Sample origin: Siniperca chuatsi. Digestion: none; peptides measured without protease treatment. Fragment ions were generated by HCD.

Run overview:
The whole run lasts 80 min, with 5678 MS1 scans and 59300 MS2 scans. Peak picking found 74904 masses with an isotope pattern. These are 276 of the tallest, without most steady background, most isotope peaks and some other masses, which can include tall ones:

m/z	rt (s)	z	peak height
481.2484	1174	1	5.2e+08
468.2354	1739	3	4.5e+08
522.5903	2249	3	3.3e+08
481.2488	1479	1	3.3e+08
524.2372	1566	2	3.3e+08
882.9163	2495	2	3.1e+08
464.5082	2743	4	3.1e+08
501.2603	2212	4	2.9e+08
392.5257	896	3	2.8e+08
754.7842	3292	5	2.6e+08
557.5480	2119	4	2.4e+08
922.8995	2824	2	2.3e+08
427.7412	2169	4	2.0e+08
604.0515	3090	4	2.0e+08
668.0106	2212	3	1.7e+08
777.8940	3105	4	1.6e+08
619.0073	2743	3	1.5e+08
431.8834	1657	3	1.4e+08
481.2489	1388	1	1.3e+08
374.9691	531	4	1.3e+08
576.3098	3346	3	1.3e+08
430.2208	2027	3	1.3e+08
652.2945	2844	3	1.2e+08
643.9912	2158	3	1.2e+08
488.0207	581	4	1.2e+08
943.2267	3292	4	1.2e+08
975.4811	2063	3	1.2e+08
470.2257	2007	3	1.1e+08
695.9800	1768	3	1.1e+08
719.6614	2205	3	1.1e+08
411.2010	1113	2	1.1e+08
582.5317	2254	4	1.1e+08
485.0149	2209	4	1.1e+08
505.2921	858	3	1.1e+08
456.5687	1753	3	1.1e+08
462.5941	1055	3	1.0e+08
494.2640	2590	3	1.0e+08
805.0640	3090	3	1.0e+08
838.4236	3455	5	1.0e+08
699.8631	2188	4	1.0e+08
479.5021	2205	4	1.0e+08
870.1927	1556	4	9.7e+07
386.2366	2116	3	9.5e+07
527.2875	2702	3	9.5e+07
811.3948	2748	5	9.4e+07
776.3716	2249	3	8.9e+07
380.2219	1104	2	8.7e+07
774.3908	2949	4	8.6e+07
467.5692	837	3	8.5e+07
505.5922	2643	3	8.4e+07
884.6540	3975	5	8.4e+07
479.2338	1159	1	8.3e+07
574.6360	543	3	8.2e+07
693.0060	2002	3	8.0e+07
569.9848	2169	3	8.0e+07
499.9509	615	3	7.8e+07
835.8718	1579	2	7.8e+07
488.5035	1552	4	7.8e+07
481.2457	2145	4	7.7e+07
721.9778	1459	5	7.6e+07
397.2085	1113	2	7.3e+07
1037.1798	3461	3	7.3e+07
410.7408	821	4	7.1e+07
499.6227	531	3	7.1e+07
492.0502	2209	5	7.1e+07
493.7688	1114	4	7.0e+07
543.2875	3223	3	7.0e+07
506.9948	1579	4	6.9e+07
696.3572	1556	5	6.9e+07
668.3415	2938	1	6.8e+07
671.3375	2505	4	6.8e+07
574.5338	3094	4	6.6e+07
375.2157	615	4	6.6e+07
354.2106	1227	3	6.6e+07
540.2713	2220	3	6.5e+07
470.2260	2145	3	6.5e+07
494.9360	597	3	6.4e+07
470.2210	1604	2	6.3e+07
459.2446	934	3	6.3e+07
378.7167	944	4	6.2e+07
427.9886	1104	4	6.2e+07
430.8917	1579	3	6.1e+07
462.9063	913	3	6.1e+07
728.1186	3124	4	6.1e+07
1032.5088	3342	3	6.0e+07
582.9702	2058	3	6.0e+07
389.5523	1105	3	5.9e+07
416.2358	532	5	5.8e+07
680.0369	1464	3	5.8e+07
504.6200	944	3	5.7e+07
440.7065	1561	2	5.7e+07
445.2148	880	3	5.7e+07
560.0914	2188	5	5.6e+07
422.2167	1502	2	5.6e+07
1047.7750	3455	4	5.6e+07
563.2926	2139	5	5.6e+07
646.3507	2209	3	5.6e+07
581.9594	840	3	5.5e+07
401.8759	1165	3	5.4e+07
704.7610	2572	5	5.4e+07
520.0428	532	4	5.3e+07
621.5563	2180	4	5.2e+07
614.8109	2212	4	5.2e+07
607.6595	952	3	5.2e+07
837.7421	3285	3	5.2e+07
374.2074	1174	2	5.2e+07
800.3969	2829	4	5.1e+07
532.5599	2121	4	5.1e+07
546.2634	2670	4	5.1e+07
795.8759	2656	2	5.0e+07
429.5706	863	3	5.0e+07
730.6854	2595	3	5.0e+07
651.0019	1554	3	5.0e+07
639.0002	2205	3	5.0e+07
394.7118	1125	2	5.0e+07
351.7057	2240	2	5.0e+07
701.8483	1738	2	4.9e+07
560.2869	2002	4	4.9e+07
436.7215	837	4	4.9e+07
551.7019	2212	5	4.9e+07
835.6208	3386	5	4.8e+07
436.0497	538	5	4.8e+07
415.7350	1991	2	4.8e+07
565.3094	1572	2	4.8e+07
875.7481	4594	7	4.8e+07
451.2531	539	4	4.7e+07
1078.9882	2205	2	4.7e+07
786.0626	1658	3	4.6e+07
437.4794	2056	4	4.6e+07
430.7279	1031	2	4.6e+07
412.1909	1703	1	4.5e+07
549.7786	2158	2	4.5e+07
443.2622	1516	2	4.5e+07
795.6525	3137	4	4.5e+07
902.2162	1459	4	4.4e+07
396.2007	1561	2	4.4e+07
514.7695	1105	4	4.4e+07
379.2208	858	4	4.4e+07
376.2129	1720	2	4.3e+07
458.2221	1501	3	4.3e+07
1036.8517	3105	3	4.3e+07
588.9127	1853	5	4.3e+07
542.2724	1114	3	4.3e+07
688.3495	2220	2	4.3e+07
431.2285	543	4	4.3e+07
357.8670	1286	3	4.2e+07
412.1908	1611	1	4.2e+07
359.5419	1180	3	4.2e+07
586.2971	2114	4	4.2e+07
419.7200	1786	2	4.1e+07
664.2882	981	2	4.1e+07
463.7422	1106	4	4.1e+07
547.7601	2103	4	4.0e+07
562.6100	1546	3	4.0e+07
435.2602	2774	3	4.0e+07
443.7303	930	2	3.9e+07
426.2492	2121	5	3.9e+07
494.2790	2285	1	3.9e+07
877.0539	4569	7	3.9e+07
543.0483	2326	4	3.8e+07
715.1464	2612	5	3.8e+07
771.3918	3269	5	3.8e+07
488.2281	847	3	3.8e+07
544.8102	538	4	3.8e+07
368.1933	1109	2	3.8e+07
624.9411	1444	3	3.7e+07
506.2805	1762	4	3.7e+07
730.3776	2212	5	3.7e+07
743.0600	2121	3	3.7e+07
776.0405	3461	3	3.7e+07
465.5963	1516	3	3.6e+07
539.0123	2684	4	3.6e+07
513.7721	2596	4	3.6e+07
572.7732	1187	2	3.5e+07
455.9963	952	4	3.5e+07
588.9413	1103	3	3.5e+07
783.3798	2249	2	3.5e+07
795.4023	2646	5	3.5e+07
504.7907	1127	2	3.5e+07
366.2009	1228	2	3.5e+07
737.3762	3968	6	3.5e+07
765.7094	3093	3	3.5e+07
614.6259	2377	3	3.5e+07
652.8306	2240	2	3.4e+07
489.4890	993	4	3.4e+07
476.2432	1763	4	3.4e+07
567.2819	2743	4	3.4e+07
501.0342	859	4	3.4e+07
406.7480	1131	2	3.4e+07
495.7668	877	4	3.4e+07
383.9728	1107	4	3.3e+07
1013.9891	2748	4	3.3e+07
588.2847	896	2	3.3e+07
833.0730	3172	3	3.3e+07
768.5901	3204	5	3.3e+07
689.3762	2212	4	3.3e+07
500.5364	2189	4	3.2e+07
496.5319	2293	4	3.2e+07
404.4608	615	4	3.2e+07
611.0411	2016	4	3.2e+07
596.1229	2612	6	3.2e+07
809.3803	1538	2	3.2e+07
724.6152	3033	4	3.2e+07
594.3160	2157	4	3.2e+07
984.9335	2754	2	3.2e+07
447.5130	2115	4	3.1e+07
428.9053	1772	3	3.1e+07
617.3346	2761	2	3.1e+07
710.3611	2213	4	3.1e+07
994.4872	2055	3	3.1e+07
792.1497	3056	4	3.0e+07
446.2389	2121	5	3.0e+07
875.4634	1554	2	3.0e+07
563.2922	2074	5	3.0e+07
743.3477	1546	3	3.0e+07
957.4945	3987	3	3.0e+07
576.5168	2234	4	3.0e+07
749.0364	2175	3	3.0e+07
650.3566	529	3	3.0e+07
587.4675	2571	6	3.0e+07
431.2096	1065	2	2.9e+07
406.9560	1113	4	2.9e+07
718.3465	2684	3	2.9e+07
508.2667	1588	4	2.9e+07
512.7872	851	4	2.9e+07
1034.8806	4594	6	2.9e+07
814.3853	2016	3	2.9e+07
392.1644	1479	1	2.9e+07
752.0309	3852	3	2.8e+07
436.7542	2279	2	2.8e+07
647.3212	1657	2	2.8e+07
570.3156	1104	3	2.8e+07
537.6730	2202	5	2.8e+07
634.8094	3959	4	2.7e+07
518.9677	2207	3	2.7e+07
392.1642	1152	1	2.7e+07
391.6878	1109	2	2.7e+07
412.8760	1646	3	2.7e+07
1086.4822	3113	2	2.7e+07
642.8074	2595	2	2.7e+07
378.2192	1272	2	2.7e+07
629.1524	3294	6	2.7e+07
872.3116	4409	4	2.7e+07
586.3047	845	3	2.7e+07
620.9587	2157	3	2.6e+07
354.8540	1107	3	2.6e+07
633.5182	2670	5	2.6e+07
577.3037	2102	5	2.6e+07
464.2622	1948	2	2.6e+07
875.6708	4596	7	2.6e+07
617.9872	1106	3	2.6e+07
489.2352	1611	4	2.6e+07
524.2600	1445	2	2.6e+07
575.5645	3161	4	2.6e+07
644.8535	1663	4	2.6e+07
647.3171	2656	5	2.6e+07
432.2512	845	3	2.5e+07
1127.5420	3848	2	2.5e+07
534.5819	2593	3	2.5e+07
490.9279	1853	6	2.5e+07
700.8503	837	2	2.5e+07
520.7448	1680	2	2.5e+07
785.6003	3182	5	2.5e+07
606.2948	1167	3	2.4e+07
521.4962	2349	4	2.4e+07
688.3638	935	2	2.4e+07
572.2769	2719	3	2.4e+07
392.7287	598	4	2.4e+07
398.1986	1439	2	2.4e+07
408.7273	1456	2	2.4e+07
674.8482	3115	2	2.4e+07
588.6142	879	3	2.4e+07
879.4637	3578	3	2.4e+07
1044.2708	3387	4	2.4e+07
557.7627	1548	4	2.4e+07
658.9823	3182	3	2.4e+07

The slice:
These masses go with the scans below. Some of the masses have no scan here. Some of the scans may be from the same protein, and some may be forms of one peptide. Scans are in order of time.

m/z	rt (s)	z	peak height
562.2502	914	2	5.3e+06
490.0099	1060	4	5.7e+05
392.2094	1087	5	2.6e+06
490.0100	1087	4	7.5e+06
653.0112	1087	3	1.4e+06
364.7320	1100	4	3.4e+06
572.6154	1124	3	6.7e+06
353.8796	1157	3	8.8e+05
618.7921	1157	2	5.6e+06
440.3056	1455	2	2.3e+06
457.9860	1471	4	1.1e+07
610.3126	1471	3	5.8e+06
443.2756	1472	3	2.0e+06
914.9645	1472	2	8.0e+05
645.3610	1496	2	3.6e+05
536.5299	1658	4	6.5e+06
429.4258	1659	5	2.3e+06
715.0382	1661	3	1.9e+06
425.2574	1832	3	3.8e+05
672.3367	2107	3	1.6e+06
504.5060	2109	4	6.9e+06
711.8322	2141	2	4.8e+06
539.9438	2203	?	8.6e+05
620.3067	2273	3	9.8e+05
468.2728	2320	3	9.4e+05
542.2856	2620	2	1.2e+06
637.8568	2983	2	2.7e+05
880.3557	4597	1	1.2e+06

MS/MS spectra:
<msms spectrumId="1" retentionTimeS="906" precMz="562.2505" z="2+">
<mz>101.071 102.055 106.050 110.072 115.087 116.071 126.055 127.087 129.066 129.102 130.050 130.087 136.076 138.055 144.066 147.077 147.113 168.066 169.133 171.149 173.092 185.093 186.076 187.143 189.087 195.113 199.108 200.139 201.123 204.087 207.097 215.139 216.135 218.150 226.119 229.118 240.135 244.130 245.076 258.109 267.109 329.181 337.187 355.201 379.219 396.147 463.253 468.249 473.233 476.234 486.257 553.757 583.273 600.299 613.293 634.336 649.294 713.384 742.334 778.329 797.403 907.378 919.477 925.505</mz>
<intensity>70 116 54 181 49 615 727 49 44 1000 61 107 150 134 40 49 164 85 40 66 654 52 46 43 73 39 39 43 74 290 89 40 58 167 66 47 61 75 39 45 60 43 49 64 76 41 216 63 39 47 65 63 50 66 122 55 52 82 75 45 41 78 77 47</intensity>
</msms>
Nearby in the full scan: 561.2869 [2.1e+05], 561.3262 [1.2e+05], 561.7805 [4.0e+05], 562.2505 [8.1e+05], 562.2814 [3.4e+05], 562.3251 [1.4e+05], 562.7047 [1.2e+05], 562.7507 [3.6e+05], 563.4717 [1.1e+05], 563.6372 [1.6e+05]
Assignments: 116.071 is y(1) +P, 173.092 is y(2) +G, 244.130 is y(3) +A, 216.135 is b(2) +SK, 473.233 is b(4) +QE, 226.119 is y(3)-H2O, 199.108 is b(2)-NH3, 258.109 is EAG internal, 101.071 is imm. Q, 102.055 is imm. E, 136.076 is imm. Y
Best candidate: SKQEYDEAGP
Estimated confidence: 75%

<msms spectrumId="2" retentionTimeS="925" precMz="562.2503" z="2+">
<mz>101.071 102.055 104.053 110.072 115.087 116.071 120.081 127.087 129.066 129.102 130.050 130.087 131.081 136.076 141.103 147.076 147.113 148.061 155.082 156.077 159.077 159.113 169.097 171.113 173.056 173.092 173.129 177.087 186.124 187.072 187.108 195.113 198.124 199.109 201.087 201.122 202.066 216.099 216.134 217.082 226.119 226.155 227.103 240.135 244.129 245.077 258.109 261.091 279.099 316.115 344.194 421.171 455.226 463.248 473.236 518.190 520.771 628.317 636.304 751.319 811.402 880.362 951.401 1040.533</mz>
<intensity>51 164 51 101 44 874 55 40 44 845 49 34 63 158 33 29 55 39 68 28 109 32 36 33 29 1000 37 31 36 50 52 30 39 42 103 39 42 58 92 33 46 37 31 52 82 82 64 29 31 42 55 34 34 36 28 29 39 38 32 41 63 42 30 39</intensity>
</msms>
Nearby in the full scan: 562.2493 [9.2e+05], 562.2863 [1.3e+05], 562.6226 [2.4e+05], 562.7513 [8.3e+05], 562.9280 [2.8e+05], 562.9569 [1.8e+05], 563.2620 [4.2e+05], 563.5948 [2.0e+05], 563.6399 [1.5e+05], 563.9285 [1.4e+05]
Assignments: 116.071 is y(1) +P, 173.092 is y(2) +G, 244.129 is y(3) +A, 216.134 is b(2) +SK, 344.194 is b(3) +Q, 473.236 is b(4) +E, 636.304 is b(5) +Y, 751.319 is b(6) +D, 880.362 is b(7) +E, 951.401 is b(8) +A, 155.082 is y(2)-H2O, 226.119 is y(3)-H2O, 198.124 is b(2)-H2O, 199.109 is b(2)-NH3, 455.226 is b(4)-H2O, 129.066 is AG internal, 201.087 is EA internal, 217.082 is DE-CO internal, 245.077 is DE internal, 258.109 is QE internal, 279.099 is YD internal, 316.115 is DEA internal, 421.171 is QEY internal, 101.071 is imm. Q, 102.055 is imm. E, 136.076 is imm. Y
Best candidate: SKQEYDEAGP
Estimated confidence: 98%

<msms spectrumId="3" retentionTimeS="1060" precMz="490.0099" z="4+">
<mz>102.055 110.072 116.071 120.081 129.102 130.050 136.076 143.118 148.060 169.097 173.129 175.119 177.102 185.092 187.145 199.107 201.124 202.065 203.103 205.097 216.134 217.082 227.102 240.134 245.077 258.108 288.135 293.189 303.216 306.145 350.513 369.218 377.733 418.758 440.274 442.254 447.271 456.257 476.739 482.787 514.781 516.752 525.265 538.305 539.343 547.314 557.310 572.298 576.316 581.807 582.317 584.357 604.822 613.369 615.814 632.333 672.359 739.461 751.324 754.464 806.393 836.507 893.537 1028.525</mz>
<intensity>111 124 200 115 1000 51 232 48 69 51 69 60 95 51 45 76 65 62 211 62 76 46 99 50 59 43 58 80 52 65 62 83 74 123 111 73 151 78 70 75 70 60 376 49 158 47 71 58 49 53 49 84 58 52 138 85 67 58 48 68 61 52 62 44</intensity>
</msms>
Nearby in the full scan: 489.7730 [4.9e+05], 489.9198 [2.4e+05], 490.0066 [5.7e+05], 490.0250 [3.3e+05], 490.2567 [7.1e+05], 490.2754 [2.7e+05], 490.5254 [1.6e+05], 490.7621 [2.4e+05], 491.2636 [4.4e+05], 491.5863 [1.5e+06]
Assignments: 303.216 is y(2) +RK, 440.274 is y(3) +H, 539.343 is y(4) +V, 739.461 is y(6) +SI, 836.507 is y(7) +P, 418.758 is y(7) 2+, 893.537 is y(8) +G, 447.271 is y(8) 2+, 482.787 is y(9) 2+ +A, 547.314 is y(10) 2+ +E, 604.822 is y(11) 2+ +D, 201.124 is b(2) +IS, 129.102 is y(1)-H2O, 538.305 is y(10)-H2O 2+, 806.393 is y(14)-NH3 2+, 173.129 is a(2), 258.108 is EAG internal, 102.055 is imm. E, 110.072 is imm. H, 136.076 is imm. Y
Best candidate: ISKQEYDEAGPSIVHRK
Estimated confidence: 99%

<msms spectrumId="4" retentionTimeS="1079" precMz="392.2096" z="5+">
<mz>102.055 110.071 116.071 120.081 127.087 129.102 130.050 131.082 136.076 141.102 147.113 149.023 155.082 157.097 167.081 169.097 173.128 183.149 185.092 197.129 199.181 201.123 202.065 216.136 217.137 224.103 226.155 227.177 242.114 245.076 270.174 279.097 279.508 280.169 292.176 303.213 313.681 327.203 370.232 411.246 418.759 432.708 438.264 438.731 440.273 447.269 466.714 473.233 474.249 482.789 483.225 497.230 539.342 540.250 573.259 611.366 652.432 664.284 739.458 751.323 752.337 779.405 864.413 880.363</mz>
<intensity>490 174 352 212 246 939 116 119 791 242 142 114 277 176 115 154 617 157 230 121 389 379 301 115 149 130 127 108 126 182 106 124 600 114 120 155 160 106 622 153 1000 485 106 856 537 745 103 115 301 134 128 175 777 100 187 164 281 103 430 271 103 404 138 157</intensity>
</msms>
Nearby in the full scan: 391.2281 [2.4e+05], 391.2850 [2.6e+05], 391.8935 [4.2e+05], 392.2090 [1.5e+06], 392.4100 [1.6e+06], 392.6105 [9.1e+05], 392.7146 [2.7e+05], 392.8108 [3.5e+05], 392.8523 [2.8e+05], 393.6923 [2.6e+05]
The same neutral mass as scan 3, at another charge and at about the same time. Recurring here: scan 3's b(2), y(2), y(3), y(4), y(6), y(7) 2+, y(8) 2+ and y(9) 2+.
Assignments: 147.113 is y(1) +K, 303.213 is y(2) +R, 440.273 is y(3) +H, 539.342 is y(4) +V, 270.174 is y(4) 2+, 652.432 is y(5) +I, 739.458 is y(6) +S, 370.232 is y(6) 2+, 418.759 is y(7) 2+ +P, 279.508 is y(7) 3+, 447.269 is y(8) 2+ +G, 482.789 is y(9) 2+ +A, 201.123 is b(2) +IS, 864.413 is b(7), 432.708 is b(7) 2+, 497.230 is b(8) 2+ +E, 129.102 is y(1)-H2O, 438.264 is y(8)-H2O 2+, 173.128 is a(2), 127.087 is GP-CO internal, 155.082 is GP internal, 157.097 is PS-CO internal, 167.081 is PS-H2O internal, 185.092 is PS internal, 216.136 is SK internal, 224.103 is GPS-H2O internal, 242.114 is GPS internal, 245.076 is DE internal, 279.097 is YD internal, 473.233 is SKQE internal, 102.055 is imm. E, 110.071 is imm. H, 136.076 is imm. Y
Best candidate: ISKQEYDEAGPSIVHRK
Estimated confidence: 99%

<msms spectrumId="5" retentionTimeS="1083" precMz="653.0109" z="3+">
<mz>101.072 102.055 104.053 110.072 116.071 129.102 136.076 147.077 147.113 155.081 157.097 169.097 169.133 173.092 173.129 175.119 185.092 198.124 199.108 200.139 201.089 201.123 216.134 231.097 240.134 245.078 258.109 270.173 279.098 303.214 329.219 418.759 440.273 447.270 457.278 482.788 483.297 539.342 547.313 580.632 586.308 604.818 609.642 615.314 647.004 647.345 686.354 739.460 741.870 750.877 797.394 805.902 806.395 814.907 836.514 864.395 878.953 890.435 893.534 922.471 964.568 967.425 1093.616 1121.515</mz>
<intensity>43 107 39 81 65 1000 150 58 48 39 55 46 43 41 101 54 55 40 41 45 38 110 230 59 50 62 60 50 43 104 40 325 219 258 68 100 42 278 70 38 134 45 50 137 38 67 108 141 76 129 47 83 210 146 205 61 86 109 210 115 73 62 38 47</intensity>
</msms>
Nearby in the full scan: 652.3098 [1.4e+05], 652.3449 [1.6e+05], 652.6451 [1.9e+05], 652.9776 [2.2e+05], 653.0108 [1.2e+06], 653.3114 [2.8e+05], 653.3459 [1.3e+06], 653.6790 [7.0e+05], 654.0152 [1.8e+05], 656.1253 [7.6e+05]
The same neutral mass as scan 3, at another charge and at about the same time. Recurring here: that scan's y(6), y(7), y(7) 2+, y(8), y(8) 2+, y(9) 2+, y(10) 2+ and y(11) 2+.
Assignments: 147.113 is y(1) +K, 303.214 is y(2) +R, 440.273 is y(3) +H, 539.342 is y(4) +V, 270.173 is y(4) 2+, 739.460 is y(6) +SI, 836.514 is y(7) +P, 418.759 is y(7) 2+, 893.534 is y(8) +G, 447.270 is y(8) 2+, 964.568 is y(9) +A, 482.788 is y(9) 2+, 1093.616 is y(10) +E, 547.313 is y(10) 2+, 604.818 is y(11) 2+ +D, 686.354 is y(12) 2+ +Y, 750.877 is y(13) 2+ +E, 814.907 is y(14) 2+ +Q, 878.953 is y(15) 2+ +K, 586.308 is y(15) 3+, 922.471 is y(16) 2+ +S, 615.314 is y(16) 3+, 201.123 is b(2) +IS, 329.219 is b(3) +K, 457.278 is b(4) +Q, 1121.515 is b(10), 129.102 is y(1)-H2O, 741.870 is y(13)-H2O 2+, 805.902 is y(14)-H2O 2+, 806.395 is y(14)-NH3 2+, 173.129 is a(2), 647.004 is precursor-H2O 3+, 155.081 is GP internal, 157.097 is PS-CO internal, 173.092 is EA-CO internal, 185.092 is PS internal, 198.124 is SK-H2O internal, 201.089 is EA internal, 216.134 is SK internal, 245.078 is DE internal, 258.109 is QE internal, 279.098 is YD internal, 101.072 is imm. Q, 102.055 is imm. E, 110.072 is imm. H, 136.076 is imm. Y, 647.345 is precursor-H2O 3+ iso1
Best candidate: ISKQEYDEAGPSIVHRK
Estimated confidence: 99%

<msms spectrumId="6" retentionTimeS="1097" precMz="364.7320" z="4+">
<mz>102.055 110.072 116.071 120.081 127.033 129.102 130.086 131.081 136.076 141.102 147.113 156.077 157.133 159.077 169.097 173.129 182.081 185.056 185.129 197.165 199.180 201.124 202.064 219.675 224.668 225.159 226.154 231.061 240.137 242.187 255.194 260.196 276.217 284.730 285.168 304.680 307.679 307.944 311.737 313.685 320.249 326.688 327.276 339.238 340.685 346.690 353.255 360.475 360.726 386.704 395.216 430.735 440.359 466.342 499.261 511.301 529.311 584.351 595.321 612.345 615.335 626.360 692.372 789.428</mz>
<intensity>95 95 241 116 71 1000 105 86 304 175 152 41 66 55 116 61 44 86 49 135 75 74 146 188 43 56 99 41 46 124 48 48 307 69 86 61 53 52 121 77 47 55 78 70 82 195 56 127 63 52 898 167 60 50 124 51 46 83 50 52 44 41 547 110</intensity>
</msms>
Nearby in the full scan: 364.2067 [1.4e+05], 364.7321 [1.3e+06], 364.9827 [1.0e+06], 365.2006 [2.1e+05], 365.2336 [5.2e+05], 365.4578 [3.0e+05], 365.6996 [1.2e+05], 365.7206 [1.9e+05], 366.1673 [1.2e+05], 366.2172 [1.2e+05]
Assignments: 182.081 is y(1) +Y, 595.321 is y(4) +ERK, 692.372 is y(5) +P, 346.690 is y(5) 2+, 789.428 is y(6) +P, 395.216 is y(6) 2+, 430.735 is y(7) 2+ +A, 242.187 is b(2) +KI, 386.704 is y(6)-NH3 2+, 225.159 is b(2)-NH3, 353.255 is b(3)-NH3, 466.342 is b(4)-NH3, 360.475 is precursor-NH3 4+, 511.301 is PERK internal, 102.055 is imm. E, 136.076 is imm. Y, 360.726 is precursor-NH3 4+ iso1
Best candidate: KIKIIAPPERKY
Estimated confidence: 99%

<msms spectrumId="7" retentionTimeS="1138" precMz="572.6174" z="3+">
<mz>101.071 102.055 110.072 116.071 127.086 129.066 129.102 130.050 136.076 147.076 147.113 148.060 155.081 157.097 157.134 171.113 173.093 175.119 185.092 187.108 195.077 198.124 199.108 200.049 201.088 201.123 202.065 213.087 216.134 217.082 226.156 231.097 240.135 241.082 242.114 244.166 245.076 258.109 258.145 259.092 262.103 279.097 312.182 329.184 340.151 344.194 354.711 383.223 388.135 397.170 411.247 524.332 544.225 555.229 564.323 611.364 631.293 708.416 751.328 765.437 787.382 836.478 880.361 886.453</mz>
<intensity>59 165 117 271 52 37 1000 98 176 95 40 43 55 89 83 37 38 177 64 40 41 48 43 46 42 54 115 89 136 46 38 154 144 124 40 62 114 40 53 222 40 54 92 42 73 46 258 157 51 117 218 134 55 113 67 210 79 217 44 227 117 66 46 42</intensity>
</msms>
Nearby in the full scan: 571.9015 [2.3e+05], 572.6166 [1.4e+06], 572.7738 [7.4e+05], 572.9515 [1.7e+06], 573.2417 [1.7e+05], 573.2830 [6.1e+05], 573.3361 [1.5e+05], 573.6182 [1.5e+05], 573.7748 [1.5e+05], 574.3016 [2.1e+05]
Against scan 2, the neutral mass is about 592.34 Da heavier. The peaks in common include that scan's b(2), b(3), b(6) and b(7). Moved by the same mass: that scan's y(1) to 708.416 (y(6) here), y(2) to 765.437 (y(7) here), y(3) to 836.478 (y(8) here).
Assignments: 175.119 is y(1) +R, 411.247 is y(3) +VH, 524.332 is y(4) +I, 611.364 is y(5) +S, 708.416 is y(6) +P, 354.711 is y(6) 2+, 765.437 is y(7) +G, 383.223 is y(7) 2+, 836.478 is y(8) +A, 216.134 is b(2) +SK, 344.194 is b(3) +Q, 751.328 is b(6) +EYD, 880.361 is b(7) +E, 198.124 is b(2)-H2O, 199.108 is b(2)-NH3, 242.114 is GPS internal, 258.109 is EAG internal, 101.071 is imm. Q, 102.055 is imm. E, 110.072 is imm. H, 136.076 is imm. Y
Best candidate: SKQEYDEAGPSIVHR
Estimated confidence: 99%

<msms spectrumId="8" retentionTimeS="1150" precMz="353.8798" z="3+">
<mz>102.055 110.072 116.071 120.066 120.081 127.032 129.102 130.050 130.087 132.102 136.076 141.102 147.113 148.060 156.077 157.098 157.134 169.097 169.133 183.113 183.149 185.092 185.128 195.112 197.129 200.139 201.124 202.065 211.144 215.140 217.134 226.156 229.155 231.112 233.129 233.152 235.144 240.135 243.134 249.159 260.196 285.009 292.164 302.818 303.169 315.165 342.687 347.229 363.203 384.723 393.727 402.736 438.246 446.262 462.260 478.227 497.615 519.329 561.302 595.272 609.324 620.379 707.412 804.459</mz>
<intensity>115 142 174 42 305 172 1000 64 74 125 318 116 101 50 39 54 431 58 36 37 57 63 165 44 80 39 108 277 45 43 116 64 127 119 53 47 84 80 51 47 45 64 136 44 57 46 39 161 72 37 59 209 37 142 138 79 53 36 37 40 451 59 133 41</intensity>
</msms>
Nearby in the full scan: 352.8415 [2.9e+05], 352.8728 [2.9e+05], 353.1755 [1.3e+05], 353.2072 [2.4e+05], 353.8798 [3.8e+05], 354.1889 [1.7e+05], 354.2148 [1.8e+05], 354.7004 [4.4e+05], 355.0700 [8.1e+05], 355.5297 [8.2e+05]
Assignments: 147.113 is y(1) +K, 260.196 is y(2) +I, 519.329 is y(4) +MK, 620.379 is y(5) +T, 707.412 is y(6) +S, 804.459 is y(7) +P, 402.736 is y(7) 2+, 438.246 is y(8) 2+ +A, 185.128 is b(2) +AL, 129.102 is y(1)-H2O, 130.087 is y(1)-NH3, 393.727 is y(7)-H2O 2+, 157.134 is a(2)
Best candidate: ALAPSTMKIK
Estimated confidence: 99%

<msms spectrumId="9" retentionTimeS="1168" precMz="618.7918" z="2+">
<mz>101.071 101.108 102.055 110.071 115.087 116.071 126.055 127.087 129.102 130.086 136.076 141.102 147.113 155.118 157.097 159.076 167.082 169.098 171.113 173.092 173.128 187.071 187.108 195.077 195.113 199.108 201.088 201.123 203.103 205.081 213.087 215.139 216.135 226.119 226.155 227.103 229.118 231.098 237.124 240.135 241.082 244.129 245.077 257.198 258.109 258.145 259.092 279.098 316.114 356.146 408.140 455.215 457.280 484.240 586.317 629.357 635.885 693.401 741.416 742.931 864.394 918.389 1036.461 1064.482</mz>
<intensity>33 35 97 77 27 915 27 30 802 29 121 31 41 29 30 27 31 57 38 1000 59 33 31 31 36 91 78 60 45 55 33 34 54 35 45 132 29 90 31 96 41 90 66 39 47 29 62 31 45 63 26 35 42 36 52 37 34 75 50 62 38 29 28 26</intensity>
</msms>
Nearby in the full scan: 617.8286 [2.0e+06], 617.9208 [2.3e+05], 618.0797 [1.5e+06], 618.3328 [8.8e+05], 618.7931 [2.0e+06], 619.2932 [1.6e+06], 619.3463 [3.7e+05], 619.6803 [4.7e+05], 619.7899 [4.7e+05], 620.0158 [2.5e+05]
Relative to scan 2, the neutral mass is about 113.08 Da heavier. Recurring here: scan 2's y(1), y(2) and y(3). Moved by the same mass: scan 2's b(3) to 457.280 (b(4) here), b(4) to 586.317 (b(5) here), b(6) to 864.394 (b(7) here), b(8) to 1064.482 (b(9) here).
Assignments: 116.071 is y(1) +P, 173.092 is y(2) +G, 244.129 is y(3) +A, 1036.461 is y(9), 201.123 is b(2) +IS, 457.280 is b(4) +KQ, 586.317 is b(5) +E, 864.394 is b(7) +YD, 1064.482 is b(9) +EA, 226.119 is y(3)-H2O, 173.128 is a(2), 201.088 is EA internal, 216.135 is SK internal, 245.077 is DE internal, 258.109 is QE internal, 279.098 is YD internal, 316.114 is DEA internal, 408.140 is EYD internal, 101.071 is imm. Q, 101.108 is imm. K, 102.055 is imm. E, 136.076 is imm. Y
Best candidate: ISKQEYDEAGP
Estimated confidence: 99%

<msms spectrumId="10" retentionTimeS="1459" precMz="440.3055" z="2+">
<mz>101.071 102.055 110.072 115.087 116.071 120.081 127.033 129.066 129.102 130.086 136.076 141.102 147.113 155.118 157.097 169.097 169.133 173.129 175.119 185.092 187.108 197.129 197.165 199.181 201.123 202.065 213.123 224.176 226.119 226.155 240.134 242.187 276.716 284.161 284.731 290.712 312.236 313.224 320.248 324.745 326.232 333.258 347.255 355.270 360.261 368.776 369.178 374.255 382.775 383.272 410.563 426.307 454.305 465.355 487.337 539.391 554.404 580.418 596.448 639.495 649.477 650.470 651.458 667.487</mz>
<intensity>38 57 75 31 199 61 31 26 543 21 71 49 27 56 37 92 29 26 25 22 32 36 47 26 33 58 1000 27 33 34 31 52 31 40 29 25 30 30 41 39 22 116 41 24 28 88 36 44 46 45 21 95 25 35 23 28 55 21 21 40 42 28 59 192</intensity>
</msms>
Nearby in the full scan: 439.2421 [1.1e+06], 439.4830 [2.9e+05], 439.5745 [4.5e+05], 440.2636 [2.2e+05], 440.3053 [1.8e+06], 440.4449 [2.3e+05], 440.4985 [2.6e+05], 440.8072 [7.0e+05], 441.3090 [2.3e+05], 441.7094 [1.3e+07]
Against scan 6, this peptide measures about 576.30 Da lighter. Shared peaks include that scan's b(2). Shifted by that mass: that scan's y(5) to 116.071 (y(1) here), y(6) to 213.123 (y(2) here).
Assignments: 116.071 is y(1) +P, 213.123 is y(2) +P, 284.161 is y(3) +A, 242.187 is b(2) +KI, 596.448 is b(5) +KII, 667.487 is b(6) +A, 382.775 is b(7) 2+ +P, 224.176 is b(2)-H2O, 465.355 is b(4)-H2O, 649.477 is b(6)-H2O, 639.495 is a(6), 355.270 is IKI internal, 426.307 is KIIA internal
Best candidate: KIKIIAPP
Estimated confidence: 75%

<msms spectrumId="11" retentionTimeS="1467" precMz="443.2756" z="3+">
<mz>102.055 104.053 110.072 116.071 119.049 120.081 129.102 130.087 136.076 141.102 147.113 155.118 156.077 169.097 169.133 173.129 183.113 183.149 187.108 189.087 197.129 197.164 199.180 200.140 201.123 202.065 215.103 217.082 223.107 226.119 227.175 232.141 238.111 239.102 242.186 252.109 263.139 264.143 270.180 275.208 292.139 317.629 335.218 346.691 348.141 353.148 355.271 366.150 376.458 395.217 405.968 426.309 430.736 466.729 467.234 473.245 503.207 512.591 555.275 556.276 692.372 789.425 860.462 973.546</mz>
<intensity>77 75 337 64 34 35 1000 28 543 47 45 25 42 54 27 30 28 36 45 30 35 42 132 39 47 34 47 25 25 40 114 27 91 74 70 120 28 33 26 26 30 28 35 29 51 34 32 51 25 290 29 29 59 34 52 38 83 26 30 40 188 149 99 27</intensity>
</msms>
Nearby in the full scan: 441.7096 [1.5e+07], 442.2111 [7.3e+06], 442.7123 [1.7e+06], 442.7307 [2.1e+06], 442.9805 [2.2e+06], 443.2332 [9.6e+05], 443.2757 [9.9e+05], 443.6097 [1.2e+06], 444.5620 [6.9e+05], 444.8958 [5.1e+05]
Relative to scan 6, the neutral mass is about 128.09 Da lighter. The peaks in common include that scan's y(5), y(5) 2+, y(6), y(6) 2+ and y(7) 2+.
Assignments: 692.372 is y(5), 346.691 is y(5) 2+, 789.425 is y(6) +P, 395.217 is y(6) 2+, 860.462 is y(7) +A, 430.736 is y(7) 2+, 973.546 is y(8) +I, 242.186 is b(2) +IK, 355.271 is b(3) +I, 169.133 is b(3)-H2O 2+, 426.309 is KIIA internal, 102.055 is imm. E, 136.076 is imm. Y
Best candidate: IKIIAPPERKY
Estimated confidence: 99%

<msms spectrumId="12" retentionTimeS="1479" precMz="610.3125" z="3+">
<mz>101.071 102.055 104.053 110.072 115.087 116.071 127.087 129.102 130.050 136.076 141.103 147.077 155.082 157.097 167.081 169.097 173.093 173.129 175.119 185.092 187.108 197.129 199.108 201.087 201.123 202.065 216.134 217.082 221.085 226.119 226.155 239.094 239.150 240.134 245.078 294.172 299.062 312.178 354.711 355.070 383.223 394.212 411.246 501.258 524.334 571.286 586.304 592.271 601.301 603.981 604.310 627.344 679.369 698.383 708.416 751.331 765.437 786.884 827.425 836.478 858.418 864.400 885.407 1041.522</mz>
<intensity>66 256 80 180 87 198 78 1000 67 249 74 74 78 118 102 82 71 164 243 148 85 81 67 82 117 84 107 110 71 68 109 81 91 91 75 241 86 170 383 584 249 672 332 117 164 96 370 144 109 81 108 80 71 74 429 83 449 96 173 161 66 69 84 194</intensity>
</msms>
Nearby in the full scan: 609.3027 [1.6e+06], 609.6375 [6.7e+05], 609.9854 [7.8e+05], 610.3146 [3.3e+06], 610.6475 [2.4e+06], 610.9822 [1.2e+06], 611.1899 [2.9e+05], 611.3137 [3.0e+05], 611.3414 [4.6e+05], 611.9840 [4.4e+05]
Against scan 7, the neutral mass is about 113.09 Da heavier. The peaks in common include that scan's y(1), y(3), y(4), y(6), y(6) 2+, y(7), y(7) 2+ and y(8).
Assignments: 175.119 is y(1) +R, 312.178 is y(2) +H, 411.246 is y(3) +V, 524.334 is y(4) +I, 708.416 is y(6) +PS, 354.711 is y(6) 2+, 765.437 is y(7) +G, 383.223 is y(7) 2+, 836.478 is y(8) +A, 858.418 is y(15) 2+, 201.123 is b(2) +IS, 173.129 is a(2), 604.310 is precursor-H2O 3+, 226.119 is AGP internal, 101.071 is imm. Q, 102.055 is imm. E, 110.072 is imm. H, 136.076 is imm. Y
Best candidate: ISKQEYDEAGPSIVHR
Estimated confidence: 99%

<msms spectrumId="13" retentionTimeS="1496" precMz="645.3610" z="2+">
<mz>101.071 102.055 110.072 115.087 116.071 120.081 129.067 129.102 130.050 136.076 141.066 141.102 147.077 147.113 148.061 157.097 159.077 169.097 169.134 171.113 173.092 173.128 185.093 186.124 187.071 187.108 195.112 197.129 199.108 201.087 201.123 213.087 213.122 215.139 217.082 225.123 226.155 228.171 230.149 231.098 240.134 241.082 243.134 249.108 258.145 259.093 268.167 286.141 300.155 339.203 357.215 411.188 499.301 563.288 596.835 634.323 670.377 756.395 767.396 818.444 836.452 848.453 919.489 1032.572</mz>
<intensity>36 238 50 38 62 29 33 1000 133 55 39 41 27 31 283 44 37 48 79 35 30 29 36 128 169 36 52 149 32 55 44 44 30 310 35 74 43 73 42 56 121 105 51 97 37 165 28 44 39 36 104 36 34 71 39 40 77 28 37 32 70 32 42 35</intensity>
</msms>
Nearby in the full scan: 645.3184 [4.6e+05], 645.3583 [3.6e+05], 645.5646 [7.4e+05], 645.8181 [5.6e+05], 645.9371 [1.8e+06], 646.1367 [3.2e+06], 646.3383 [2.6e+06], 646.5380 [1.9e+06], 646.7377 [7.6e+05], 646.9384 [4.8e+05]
Assignments: 147.113 is y(1) +K, 563.288 is y(5), 634.323 is y(6) +A, 818.444 is y(8) +AL, 919.489 is y(9) +T, 1032.572 is y(10) +I, 258.145 is b(2) +KE, 129.102 is y(1)-H2O, 240.134 is b(2)-H2O, 230.149 is a(2), 102.055 is imm. E
Best candidate: KEITALAPSTMK
Estimated confidence: 90%

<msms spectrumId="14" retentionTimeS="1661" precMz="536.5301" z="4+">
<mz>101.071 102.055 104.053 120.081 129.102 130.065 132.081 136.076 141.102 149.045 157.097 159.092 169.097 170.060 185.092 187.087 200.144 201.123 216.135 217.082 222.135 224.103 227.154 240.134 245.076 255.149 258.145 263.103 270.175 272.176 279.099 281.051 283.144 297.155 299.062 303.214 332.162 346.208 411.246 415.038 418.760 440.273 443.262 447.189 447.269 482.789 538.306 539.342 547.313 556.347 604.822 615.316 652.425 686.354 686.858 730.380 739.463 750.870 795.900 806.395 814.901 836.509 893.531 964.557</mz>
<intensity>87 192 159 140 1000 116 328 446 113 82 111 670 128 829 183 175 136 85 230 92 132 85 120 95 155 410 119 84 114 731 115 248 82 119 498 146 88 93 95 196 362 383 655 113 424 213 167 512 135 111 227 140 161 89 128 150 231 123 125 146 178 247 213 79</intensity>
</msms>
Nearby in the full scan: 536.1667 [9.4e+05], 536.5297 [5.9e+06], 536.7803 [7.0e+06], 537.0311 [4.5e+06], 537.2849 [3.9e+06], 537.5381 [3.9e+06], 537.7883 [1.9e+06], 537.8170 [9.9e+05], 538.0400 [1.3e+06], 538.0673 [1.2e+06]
Against scan 4, this peptide measures about 186.08 Da heavier. Recurring here: scan 4's y(3), y(4), y(4) 2+, y(5), y(6), y(7) 2+, y(8) 2+ and y(9) 2+.
Assignments: 303.214 is y(2) +RK, 440.273 is y(3) +H, 539.342 is y(4) +V, 270.175 is y(4) 2+, 652.425 is y(5) +I, 739.463 is y(6) +S, 836.509 is y(7) +P, 418.760 is y(7) 2+, 893.531 is y(8) +G, 447.269 is y(8) 2+, 964.557 is y(9) +A, 482.789 is y(9) 2+, 547.313 is y(10) 2+ +E, 604.822 is y(11) 2+ +D, 686.354 is y(12) 2+ +Y, 750.870 is y(13) 2+ +E, 814.901 is y(14) 2+ +Q, 615.316 is y(16) 3+ +SK, 129.102 is y(1)-H2O, 538.306 is y(10)-H2O 2+, 806.395 is y(14)-NH3 2+, 272.176 is a(2), 157.097 is PS-CO internal, 185.092 is PS internal, 201.123 is IS internal, 216.135 is SK internal, 217.082 is DE-CO internal, 245.076 is DE internal, 279.099 is YD internal, 101.071 is imm. Q, 102.055 is imm. E, 136.076 is imm. Y, 159.092 is imm. W, 686.858 is y(12) 2+ iso1
Best candidate: WISKQEYDEAGPSIVHRK
Estimated confidence: 99%

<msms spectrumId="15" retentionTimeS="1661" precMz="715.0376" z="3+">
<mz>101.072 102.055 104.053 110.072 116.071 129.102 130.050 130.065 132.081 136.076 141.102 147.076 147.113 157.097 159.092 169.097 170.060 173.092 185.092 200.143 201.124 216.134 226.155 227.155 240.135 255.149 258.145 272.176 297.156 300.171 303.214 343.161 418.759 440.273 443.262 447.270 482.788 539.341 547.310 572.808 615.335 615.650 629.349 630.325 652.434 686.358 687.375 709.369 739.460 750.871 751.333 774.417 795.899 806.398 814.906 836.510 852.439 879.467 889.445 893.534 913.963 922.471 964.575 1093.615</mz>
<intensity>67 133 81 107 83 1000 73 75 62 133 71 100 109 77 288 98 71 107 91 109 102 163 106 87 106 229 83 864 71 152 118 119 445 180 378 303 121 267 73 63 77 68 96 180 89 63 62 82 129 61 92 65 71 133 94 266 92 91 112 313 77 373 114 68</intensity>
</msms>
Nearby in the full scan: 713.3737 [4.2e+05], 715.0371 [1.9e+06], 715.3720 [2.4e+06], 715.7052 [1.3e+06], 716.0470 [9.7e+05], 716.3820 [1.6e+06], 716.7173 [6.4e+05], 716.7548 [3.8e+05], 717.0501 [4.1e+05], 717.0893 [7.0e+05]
The same neutral mass as scan 14, in a different charge state and at about the same time. The peaks in common include that scan's y(8), y(8) 2+, y(9), y(9) 2+, y(10) 2+, y(12) 2+, y(13) 2+ and y(14) 2+.
Assignments: 147.113 is y(1) +K, 303.214 is y(2) +R, 440.273 is y(3) +H, 539.341 is y(4) +V, 739.460 is y(6) +SI, 836.510 is y(7) +P, 418.759 is y(7) 2+, 893.534 is y(8) +G, 447.270 is y(8) 2+, 964.575 is y(9) +A, 482.788 is y(9) 2+, 1093.615 is y(10) +E, 547.310 is y(10) 2+, 686.358 is y(12) 2+ +YD, 750.871 is y(13) 2+ +E, 814.906 is y(14) 2+ +Q, 922.471 is y(16) 2+ +SK, 300.171 is b(2) +WI, 129.102 is y(1)-H2O, 806.398 is y(14)-NH3 2+, 913.963 is y(16)-NH3 2+, 272.176 is a(2), 157.097 is PS-CO internal, 185.092 is PS internal, 201.124 is IS internal, 216.134 is SK internal, 101.072 is imm. Q, 102.055 is imm. E, 110.072 is imm. H, 136.076 is imm. Y, 159.092 is imm. W
Best candidate: WISKQEYDEAGPSIVHRK
Estimated confidence: 99%

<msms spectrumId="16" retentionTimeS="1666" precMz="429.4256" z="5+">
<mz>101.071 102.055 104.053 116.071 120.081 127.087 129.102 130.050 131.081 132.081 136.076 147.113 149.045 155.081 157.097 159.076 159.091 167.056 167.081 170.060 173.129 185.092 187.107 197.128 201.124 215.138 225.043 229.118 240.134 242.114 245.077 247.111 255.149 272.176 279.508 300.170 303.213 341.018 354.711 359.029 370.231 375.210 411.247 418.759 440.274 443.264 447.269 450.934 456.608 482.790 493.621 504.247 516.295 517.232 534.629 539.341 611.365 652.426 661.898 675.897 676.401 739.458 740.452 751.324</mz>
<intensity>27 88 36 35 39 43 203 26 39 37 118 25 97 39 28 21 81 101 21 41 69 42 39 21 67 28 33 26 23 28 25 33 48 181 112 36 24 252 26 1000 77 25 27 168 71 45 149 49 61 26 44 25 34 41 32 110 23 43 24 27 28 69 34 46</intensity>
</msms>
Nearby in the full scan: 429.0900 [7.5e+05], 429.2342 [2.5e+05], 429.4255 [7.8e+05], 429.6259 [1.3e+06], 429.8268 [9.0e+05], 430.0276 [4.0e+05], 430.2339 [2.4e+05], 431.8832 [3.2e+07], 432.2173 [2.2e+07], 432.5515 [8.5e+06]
The same neutral mass as scan 14, at another charge and at about the same time. The peaks in common include that scan's y(2), y(3), y(4), y(5), y(6), y(7) 2+, y(8) 2+ and y(9) 2+.
Assignments: 147.113 is y(1) +K, 303.213 is y(2) +R, 440.274 is y(3) +H, 539.341 is y(4) +V, 652.426 is y(5) +I, 739.458 is y(6) +S, 370.231 is y(6) 2+, 418.759 is y(7) 2+ +P, 279.508 is y(7) 3+, 447.269 is y(8) 2+ +G, 482.790 is y(9) 2+ +A, 300.170 is b(2) +WI, 129.102 is y(1)-H2O, 517.232 is b(8)-NH3 2+, 272.176 is a(2), 242.114 is GPS internal, 101.071 is imm. Q, 102.055 is imm. E, 136.076 is imm. Y, 159.091 is imm. W
Best candidate: WISKQEYDEAGPSIVHRK
Estimated confidence: 99%

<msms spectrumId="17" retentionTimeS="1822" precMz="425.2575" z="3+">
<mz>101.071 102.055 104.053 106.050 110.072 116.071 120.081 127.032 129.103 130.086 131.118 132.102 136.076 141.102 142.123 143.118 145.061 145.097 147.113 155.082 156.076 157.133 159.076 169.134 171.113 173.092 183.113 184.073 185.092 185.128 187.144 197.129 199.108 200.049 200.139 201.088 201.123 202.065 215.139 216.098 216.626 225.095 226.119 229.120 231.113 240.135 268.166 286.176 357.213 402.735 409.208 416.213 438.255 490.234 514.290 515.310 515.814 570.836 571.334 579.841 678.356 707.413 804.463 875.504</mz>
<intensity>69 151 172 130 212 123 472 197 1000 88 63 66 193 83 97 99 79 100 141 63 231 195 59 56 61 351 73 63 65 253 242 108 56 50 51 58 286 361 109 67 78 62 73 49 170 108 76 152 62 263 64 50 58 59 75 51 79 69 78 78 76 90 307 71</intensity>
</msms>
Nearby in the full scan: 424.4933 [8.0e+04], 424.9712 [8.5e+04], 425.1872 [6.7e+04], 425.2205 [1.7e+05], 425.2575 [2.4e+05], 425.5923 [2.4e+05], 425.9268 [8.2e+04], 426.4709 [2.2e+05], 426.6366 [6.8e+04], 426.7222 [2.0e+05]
Relative to scan 8, this peptide measures about 214.13 Da heavier. Recurring here: that scan's y(1), y(6), y(7), y(7) 2+ and y(8) 2+.
Assignments: 147.113 is y(1) +K, 707.413 is y(6), 804.463 is y(7) +P, 402.735 is y(7) 2+, 875.504 is y(8) +A, 438.255 is y(8) 2+, 215.139 is b(2) +IT, 286.176 is b(3) +A, 129.103 is y(1)-H2O, 130.086 is y(1)-NH3, 197.129 is b(2)-H2O, 268.166 is b(3)-H2O, 187.144 is a(2), 357.213 is TALA internal, 104.053 is imm. M
Best candidate: ITALAPSTMKIK
Estimated confidence: 98%

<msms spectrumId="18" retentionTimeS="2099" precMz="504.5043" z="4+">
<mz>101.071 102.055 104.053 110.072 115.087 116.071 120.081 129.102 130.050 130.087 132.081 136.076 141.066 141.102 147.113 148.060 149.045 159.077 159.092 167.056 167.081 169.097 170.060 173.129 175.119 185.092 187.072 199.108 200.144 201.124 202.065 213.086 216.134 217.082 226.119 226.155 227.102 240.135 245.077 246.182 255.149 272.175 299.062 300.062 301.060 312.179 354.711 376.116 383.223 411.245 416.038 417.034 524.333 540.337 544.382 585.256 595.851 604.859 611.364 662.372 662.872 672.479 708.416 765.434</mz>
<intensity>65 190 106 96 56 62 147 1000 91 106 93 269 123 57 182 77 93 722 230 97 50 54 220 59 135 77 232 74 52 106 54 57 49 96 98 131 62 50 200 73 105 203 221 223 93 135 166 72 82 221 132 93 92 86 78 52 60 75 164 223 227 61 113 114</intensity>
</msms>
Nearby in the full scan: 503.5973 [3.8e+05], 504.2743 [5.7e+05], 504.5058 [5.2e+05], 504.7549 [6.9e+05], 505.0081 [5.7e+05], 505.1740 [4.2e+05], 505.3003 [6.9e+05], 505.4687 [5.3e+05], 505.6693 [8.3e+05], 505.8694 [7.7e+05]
Relative to scan 15, this peptide measures about 128.10 Da lighter. Moved by the same mass, divided by the ion's charge: scan 15's y(3) to 312.179 (y(2) here), y(4) to 411.245 (y(3) here), y(6) to 611.364 (y(5) here), y(7) to 708.416 (y(6) here), y(7) 2+ to 354.711 (y(6) 2+ here).
Assignments: 175.119 is y(1) +R, 312.179 is y(2) +H, 411.245 is y(3) +V, 524.333 is y(4) +I, 611.364 is y(5) +S, 708.416 is y(6) +P, 354.711 is y(6) 2+, 765.434 is y(7) +G, 383.223 is y(7) 2+, 272.175 is a(2), 226.119 is AGP internal, 101.071 is imm. Q, 102.055 is imm. E, 110.072 is imm. H, 136.076 is imm. Y, 159.092 is imm. W
Best candidate: WISKQEYDEAGPSIVHR
Estimated confidence: 90%

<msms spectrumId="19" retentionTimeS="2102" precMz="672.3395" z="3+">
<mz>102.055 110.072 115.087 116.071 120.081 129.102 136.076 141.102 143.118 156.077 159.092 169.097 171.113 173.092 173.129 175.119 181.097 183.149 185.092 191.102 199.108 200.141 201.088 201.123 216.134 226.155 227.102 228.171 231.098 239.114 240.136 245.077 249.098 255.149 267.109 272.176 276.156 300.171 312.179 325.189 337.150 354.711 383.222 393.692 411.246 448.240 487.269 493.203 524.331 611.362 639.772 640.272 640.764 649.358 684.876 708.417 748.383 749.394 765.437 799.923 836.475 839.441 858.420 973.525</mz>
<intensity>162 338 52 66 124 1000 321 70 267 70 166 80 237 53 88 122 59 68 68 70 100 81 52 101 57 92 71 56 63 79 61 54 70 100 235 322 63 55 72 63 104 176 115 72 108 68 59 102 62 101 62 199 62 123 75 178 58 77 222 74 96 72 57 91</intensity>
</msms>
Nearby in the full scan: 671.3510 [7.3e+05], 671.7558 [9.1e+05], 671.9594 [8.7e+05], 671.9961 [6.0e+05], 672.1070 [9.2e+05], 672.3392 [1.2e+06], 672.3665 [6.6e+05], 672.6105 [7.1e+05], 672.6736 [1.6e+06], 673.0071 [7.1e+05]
The same neutral mass as scan 18, in a different charge state and at about the same time. Shared peaks include that scan's y(2), y(3), y(4), y(5), y(6), y(6) 2+, y(7) and y(7) 2+.
Assignments: 175.119 is y(1) +R, 312.179 is y(2) +H, 411.246 is y(3) +V, 524.331 is y(4) +I, 611.362 is y(5) +S, 708.417 is y(6) +P, 354.711 is y(6) 2+, 765.437 is y(7) +G, 383.222 is y(7) 2+, 836.475 is y(8) +A, 858.420 is y(15) 2+, 300.171 is b(2) +WI, 272.176 is a(2), 102.055 is imm. E, 110.072 is imm. H, 136.076 is imm. Y, 159.092 is imm. W
Best candidate: WISKQEYDEAGPSIVHR
Estimated confidence: 99%

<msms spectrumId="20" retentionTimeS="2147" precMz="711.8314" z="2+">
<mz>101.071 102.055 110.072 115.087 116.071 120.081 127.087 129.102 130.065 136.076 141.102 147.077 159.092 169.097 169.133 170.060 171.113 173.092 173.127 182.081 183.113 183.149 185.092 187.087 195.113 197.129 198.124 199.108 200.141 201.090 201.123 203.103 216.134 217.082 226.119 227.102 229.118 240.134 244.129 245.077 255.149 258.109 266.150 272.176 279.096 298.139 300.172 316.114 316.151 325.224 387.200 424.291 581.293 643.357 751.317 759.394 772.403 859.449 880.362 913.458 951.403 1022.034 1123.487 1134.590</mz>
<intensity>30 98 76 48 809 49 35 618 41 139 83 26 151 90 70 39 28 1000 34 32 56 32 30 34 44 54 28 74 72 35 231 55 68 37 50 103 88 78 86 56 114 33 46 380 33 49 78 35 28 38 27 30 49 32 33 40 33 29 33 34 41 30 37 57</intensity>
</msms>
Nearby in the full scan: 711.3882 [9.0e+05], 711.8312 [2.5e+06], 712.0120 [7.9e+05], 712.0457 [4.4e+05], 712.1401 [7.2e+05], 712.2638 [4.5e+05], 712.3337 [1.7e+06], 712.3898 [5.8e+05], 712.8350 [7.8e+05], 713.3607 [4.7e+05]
Compared with scan 9, this peptide measures about 186.08 Da heavier. Shared peaks include scan 9's y(1), y(2) and y(3). Moved by the same mass: scan 9's b(2) to 387.200 (b(3) here), b(4) to 643.357 (b(5) here), b(5) to 772.403 (b(6) here).
Assignments: 116.071 is y(1) +P, 173.092 is y(2) +G, 244.129 is y(3) +A, 1123.487 is y(10), 300.172 is b(2) +WI, 387.200 is b(3) +S, 643.357 is b(5) +KQ, 772.403 is b(6) +E, 226.119 is y(3)-H2O, 272.176 is a(2), 173.127 is IS-CO internal, 183.113 is IS-H2O internal, 198.124 is SK-H2O internal, 201.123 is IS internal, 216.134 is SK internal, 217.082 is DE-CO internal, 245.077 is DE internal, 258.109 is QE internal, 279.096 is YD internal, 316.114 is DEA internal, 101.071 is imm. Q, 102.055 is imm. E, 136.076 is imm. Y, 159.092 is imm. W
Best candidate: WISKQEYDEAGP
Estimated confidence: 99%

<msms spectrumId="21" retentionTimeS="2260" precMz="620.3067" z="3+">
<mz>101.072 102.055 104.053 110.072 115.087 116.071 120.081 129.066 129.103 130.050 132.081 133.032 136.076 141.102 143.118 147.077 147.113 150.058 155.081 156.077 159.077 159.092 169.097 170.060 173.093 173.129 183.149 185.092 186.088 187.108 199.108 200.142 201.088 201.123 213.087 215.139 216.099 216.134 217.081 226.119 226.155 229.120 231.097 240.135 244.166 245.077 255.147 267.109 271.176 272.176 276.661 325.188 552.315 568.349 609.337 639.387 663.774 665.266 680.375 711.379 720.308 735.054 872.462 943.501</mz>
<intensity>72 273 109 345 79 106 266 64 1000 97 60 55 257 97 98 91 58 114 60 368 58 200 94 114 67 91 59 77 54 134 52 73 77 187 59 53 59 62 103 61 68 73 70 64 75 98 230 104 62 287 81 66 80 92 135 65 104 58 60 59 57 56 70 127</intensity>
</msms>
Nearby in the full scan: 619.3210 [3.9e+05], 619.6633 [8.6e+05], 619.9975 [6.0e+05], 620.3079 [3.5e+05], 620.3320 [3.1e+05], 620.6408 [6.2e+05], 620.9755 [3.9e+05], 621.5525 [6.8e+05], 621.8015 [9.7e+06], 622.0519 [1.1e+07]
Compared with scan 18, the neutral mass is about 156.09 Da lighter. Shifted by that mass, divided by the ion's charge: scan 18's y(6) to 552.315 (y(5) here), y(6) 2+ to 276.661 (y(5) 2+ here), y(7) to 609.337 (y(6) here).
Assignments: 156.077 is y(1) +H, 255.147 is y(2) +V, 552.315 is y(5) +PSI, 276.661 is y(5) 2+, 609.337 is y(6) +G, 680.375 is y(7) +A, 272.176 is a(2), 226.119 is AGP internal, 101.072 is imm. Q, 102.055 is imm. E, 110.072 is imm. H, 136.076 is imm. Y, 159.092 is imm. W
Best candidate: WISKQEYDEAGPSIVH
Estimated confidence: 90%

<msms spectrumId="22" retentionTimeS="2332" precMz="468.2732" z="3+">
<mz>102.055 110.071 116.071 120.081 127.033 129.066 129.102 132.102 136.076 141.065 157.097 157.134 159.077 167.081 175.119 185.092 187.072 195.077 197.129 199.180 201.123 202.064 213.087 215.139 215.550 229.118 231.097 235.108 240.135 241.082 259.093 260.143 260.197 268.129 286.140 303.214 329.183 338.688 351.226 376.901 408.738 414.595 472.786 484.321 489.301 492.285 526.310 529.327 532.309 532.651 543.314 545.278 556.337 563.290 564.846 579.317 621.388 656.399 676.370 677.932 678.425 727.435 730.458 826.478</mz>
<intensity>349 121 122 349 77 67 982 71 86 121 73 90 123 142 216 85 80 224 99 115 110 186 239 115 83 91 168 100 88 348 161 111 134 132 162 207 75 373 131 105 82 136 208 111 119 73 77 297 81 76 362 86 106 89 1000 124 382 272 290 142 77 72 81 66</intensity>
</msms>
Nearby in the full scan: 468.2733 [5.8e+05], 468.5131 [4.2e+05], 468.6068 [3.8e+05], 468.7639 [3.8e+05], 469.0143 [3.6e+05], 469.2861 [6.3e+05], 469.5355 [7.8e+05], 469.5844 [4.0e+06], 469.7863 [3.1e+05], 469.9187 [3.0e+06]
Assignments: 132.102 is y(1) +I, 260.197 is y(2) +K, 492.285 is y(4) +TM, 579.317 is y(5) +S, 676.370 is y(6) +P, 338.688 is y(6) 2+, 543.314 is b(5), 656.399 is b(6) +L, 727.435 is b(7) +A, 240.135 is b(2)-H2O, 102.055 is imm. E
Best candidate: KEITALAPSTMKI
Estimated confidence: 99%

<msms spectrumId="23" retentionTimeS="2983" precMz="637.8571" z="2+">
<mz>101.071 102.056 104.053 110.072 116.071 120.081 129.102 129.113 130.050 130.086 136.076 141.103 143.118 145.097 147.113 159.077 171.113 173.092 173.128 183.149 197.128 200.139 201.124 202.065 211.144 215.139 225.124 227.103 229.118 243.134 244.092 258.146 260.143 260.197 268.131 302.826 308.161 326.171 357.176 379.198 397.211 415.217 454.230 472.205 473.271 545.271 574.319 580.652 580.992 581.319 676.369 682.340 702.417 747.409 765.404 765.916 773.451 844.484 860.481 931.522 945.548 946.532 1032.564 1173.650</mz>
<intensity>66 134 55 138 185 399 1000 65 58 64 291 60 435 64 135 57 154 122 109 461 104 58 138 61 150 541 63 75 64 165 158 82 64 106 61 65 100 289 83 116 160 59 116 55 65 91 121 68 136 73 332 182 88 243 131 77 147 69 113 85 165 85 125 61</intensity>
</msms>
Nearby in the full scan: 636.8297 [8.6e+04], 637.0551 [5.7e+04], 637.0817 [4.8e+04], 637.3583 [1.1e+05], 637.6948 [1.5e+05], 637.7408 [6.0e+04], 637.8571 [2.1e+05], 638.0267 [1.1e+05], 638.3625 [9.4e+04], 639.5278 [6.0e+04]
Relative to scan 22, the neutral mass is about 128.10 Da lighter. Recurring here: scan 22's y(2) and y(6). Shifted by that mass: scan 22's b(5) to 415.217 (b(4) here).
Assignments: 260.197 is y(2) +KI, 676.369 is y(6), 747.409 is y(7) +A, 860.481 is y(8) +L, 931.522 is y(9) +A, 1032.564 is y(10) +T, 243.134 is b(2) +EI, 415.217 is b(4) +TA, 225.124 is b(2)-H2O, 326.171 is b(3)-H2O, 397.211 is b(4)-H2O, 581.319 is b(6)-H2O, 765.404 is b(8)-H2O, 102.056 is a(1), 215.139 is a(2), 357.176 is APST internal, 545.271 is PSTMK internal, 104.053 is imm. M
Best candidate: EITALAPSTMKI
Estimated confidence: 99%

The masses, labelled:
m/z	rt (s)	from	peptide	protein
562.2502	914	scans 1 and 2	SKQEYDEAGP	Skeletal muscle alpha-actin (Q6TKP3)
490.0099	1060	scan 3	ISKQEYDEAGPSIVHRK	Skeletal muscle alpha-actin (Q6TKP3)
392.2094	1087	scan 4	ISKQEYDEAGPSIVHRK	Skeletal muscle alpha-actin (Q6TKP3)
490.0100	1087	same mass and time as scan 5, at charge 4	ISKQEYDEAGPSIVHRK	Skeletal muscle alpha-actin (Q6TKP3)
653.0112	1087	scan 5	ISKQEYDEAGPSIVHRK	Skeletal muscle alpha-actin (Q6TKP3)
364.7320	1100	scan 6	KIKIIAPPERKY	Skeletal muscle alpha-actin (Q6TKP3)
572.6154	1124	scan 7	SKQEYDEAGPSIVHR	Skeletal muscle alpha-actin (Q6TKP3)
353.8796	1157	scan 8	ALAPSTMKIK	Skeletal muscle alpha-actin (Q6TKP3)
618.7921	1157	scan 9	ISKQEYDEAGP	Skeletal muscle alpha-actin (Q6TKP3)
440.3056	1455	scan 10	KIKIIAPP (uncertain)	Skeletal muscle alpha-actin (Q6TKP3), if the peptide is right
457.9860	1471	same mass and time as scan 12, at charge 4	ISKQEYDEAGPSIVHR	Skeletal muscle alpha-actin (Q6TKP3)
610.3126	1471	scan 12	ISKQEYDEAGPSIVHR	Skeletal muscle alpha-actin (Q6TKP3)
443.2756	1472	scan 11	IKIIAPPERKY	Skeletal muscle alpha-actin (Q6TKP3)
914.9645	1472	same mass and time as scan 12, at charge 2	ISKQEYDEAGPSIVHR	Skeletal muscle alpha-actin (Q6TKP3)
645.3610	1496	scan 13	KEITALAPSTMK	Skeletal muscle alpha-actin (Q6TKP3)
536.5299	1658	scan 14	WISKQEYDEAGPSIVHRK	Skeletal muscle alpha-actin (Q6TKP3)
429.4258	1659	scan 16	WISKQEYDEAGPSIVHRK	Skeletal muscle alpha-actin (Q6TKP3)
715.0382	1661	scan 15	WISKQEYDEAGPSIVHRK	Skeletal muscle alpha-actin (Q6TKP3)
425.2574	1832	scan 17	ITALAPSTMKIK	Skeletal muscle alpha-actin (Q6TKP3)
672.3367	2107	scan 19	WISKQEYDEAGPSIVHR	Skeletal muscle alpha-actin (Q6TKP3)
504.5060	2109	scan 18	WISKQEYDEAGPSIVHR	Skeletal muscle alpha-actin (Q6TKP3)
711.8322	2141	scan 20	WISKQEYDEAGP	Skeletal muscle alpha-actin (Q6TKP3)
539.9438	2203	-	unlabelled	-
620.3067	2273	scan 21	WISKQEYDEAGPSIVH	Skeletal muscle alpha-actin (Q6TKP3)
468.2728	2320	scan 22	KEITALAPSTMKI	Skeletal muscle alpha-actin (Q6TKP3)
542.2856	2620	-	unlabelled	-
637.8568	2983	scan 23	EITALAPSTMKI	Skeletal muscle alpha-actin (Q6TKP3)
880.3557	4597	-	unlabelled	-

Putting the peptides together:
- Scans 2, 3, 4, 5, 6, 7, 8, 9, 11, 12, 13, 14, 15, 16, 17, 18, 19, 20, 21, 22 and 23: 16 peptides of Skeletal muscle alpha-actin (Q6TKP3, Siniperca chuatsi). These scans cover residues 317-339 and 358-375 of its 377 residues. Scans 1 and 10 may belong here too.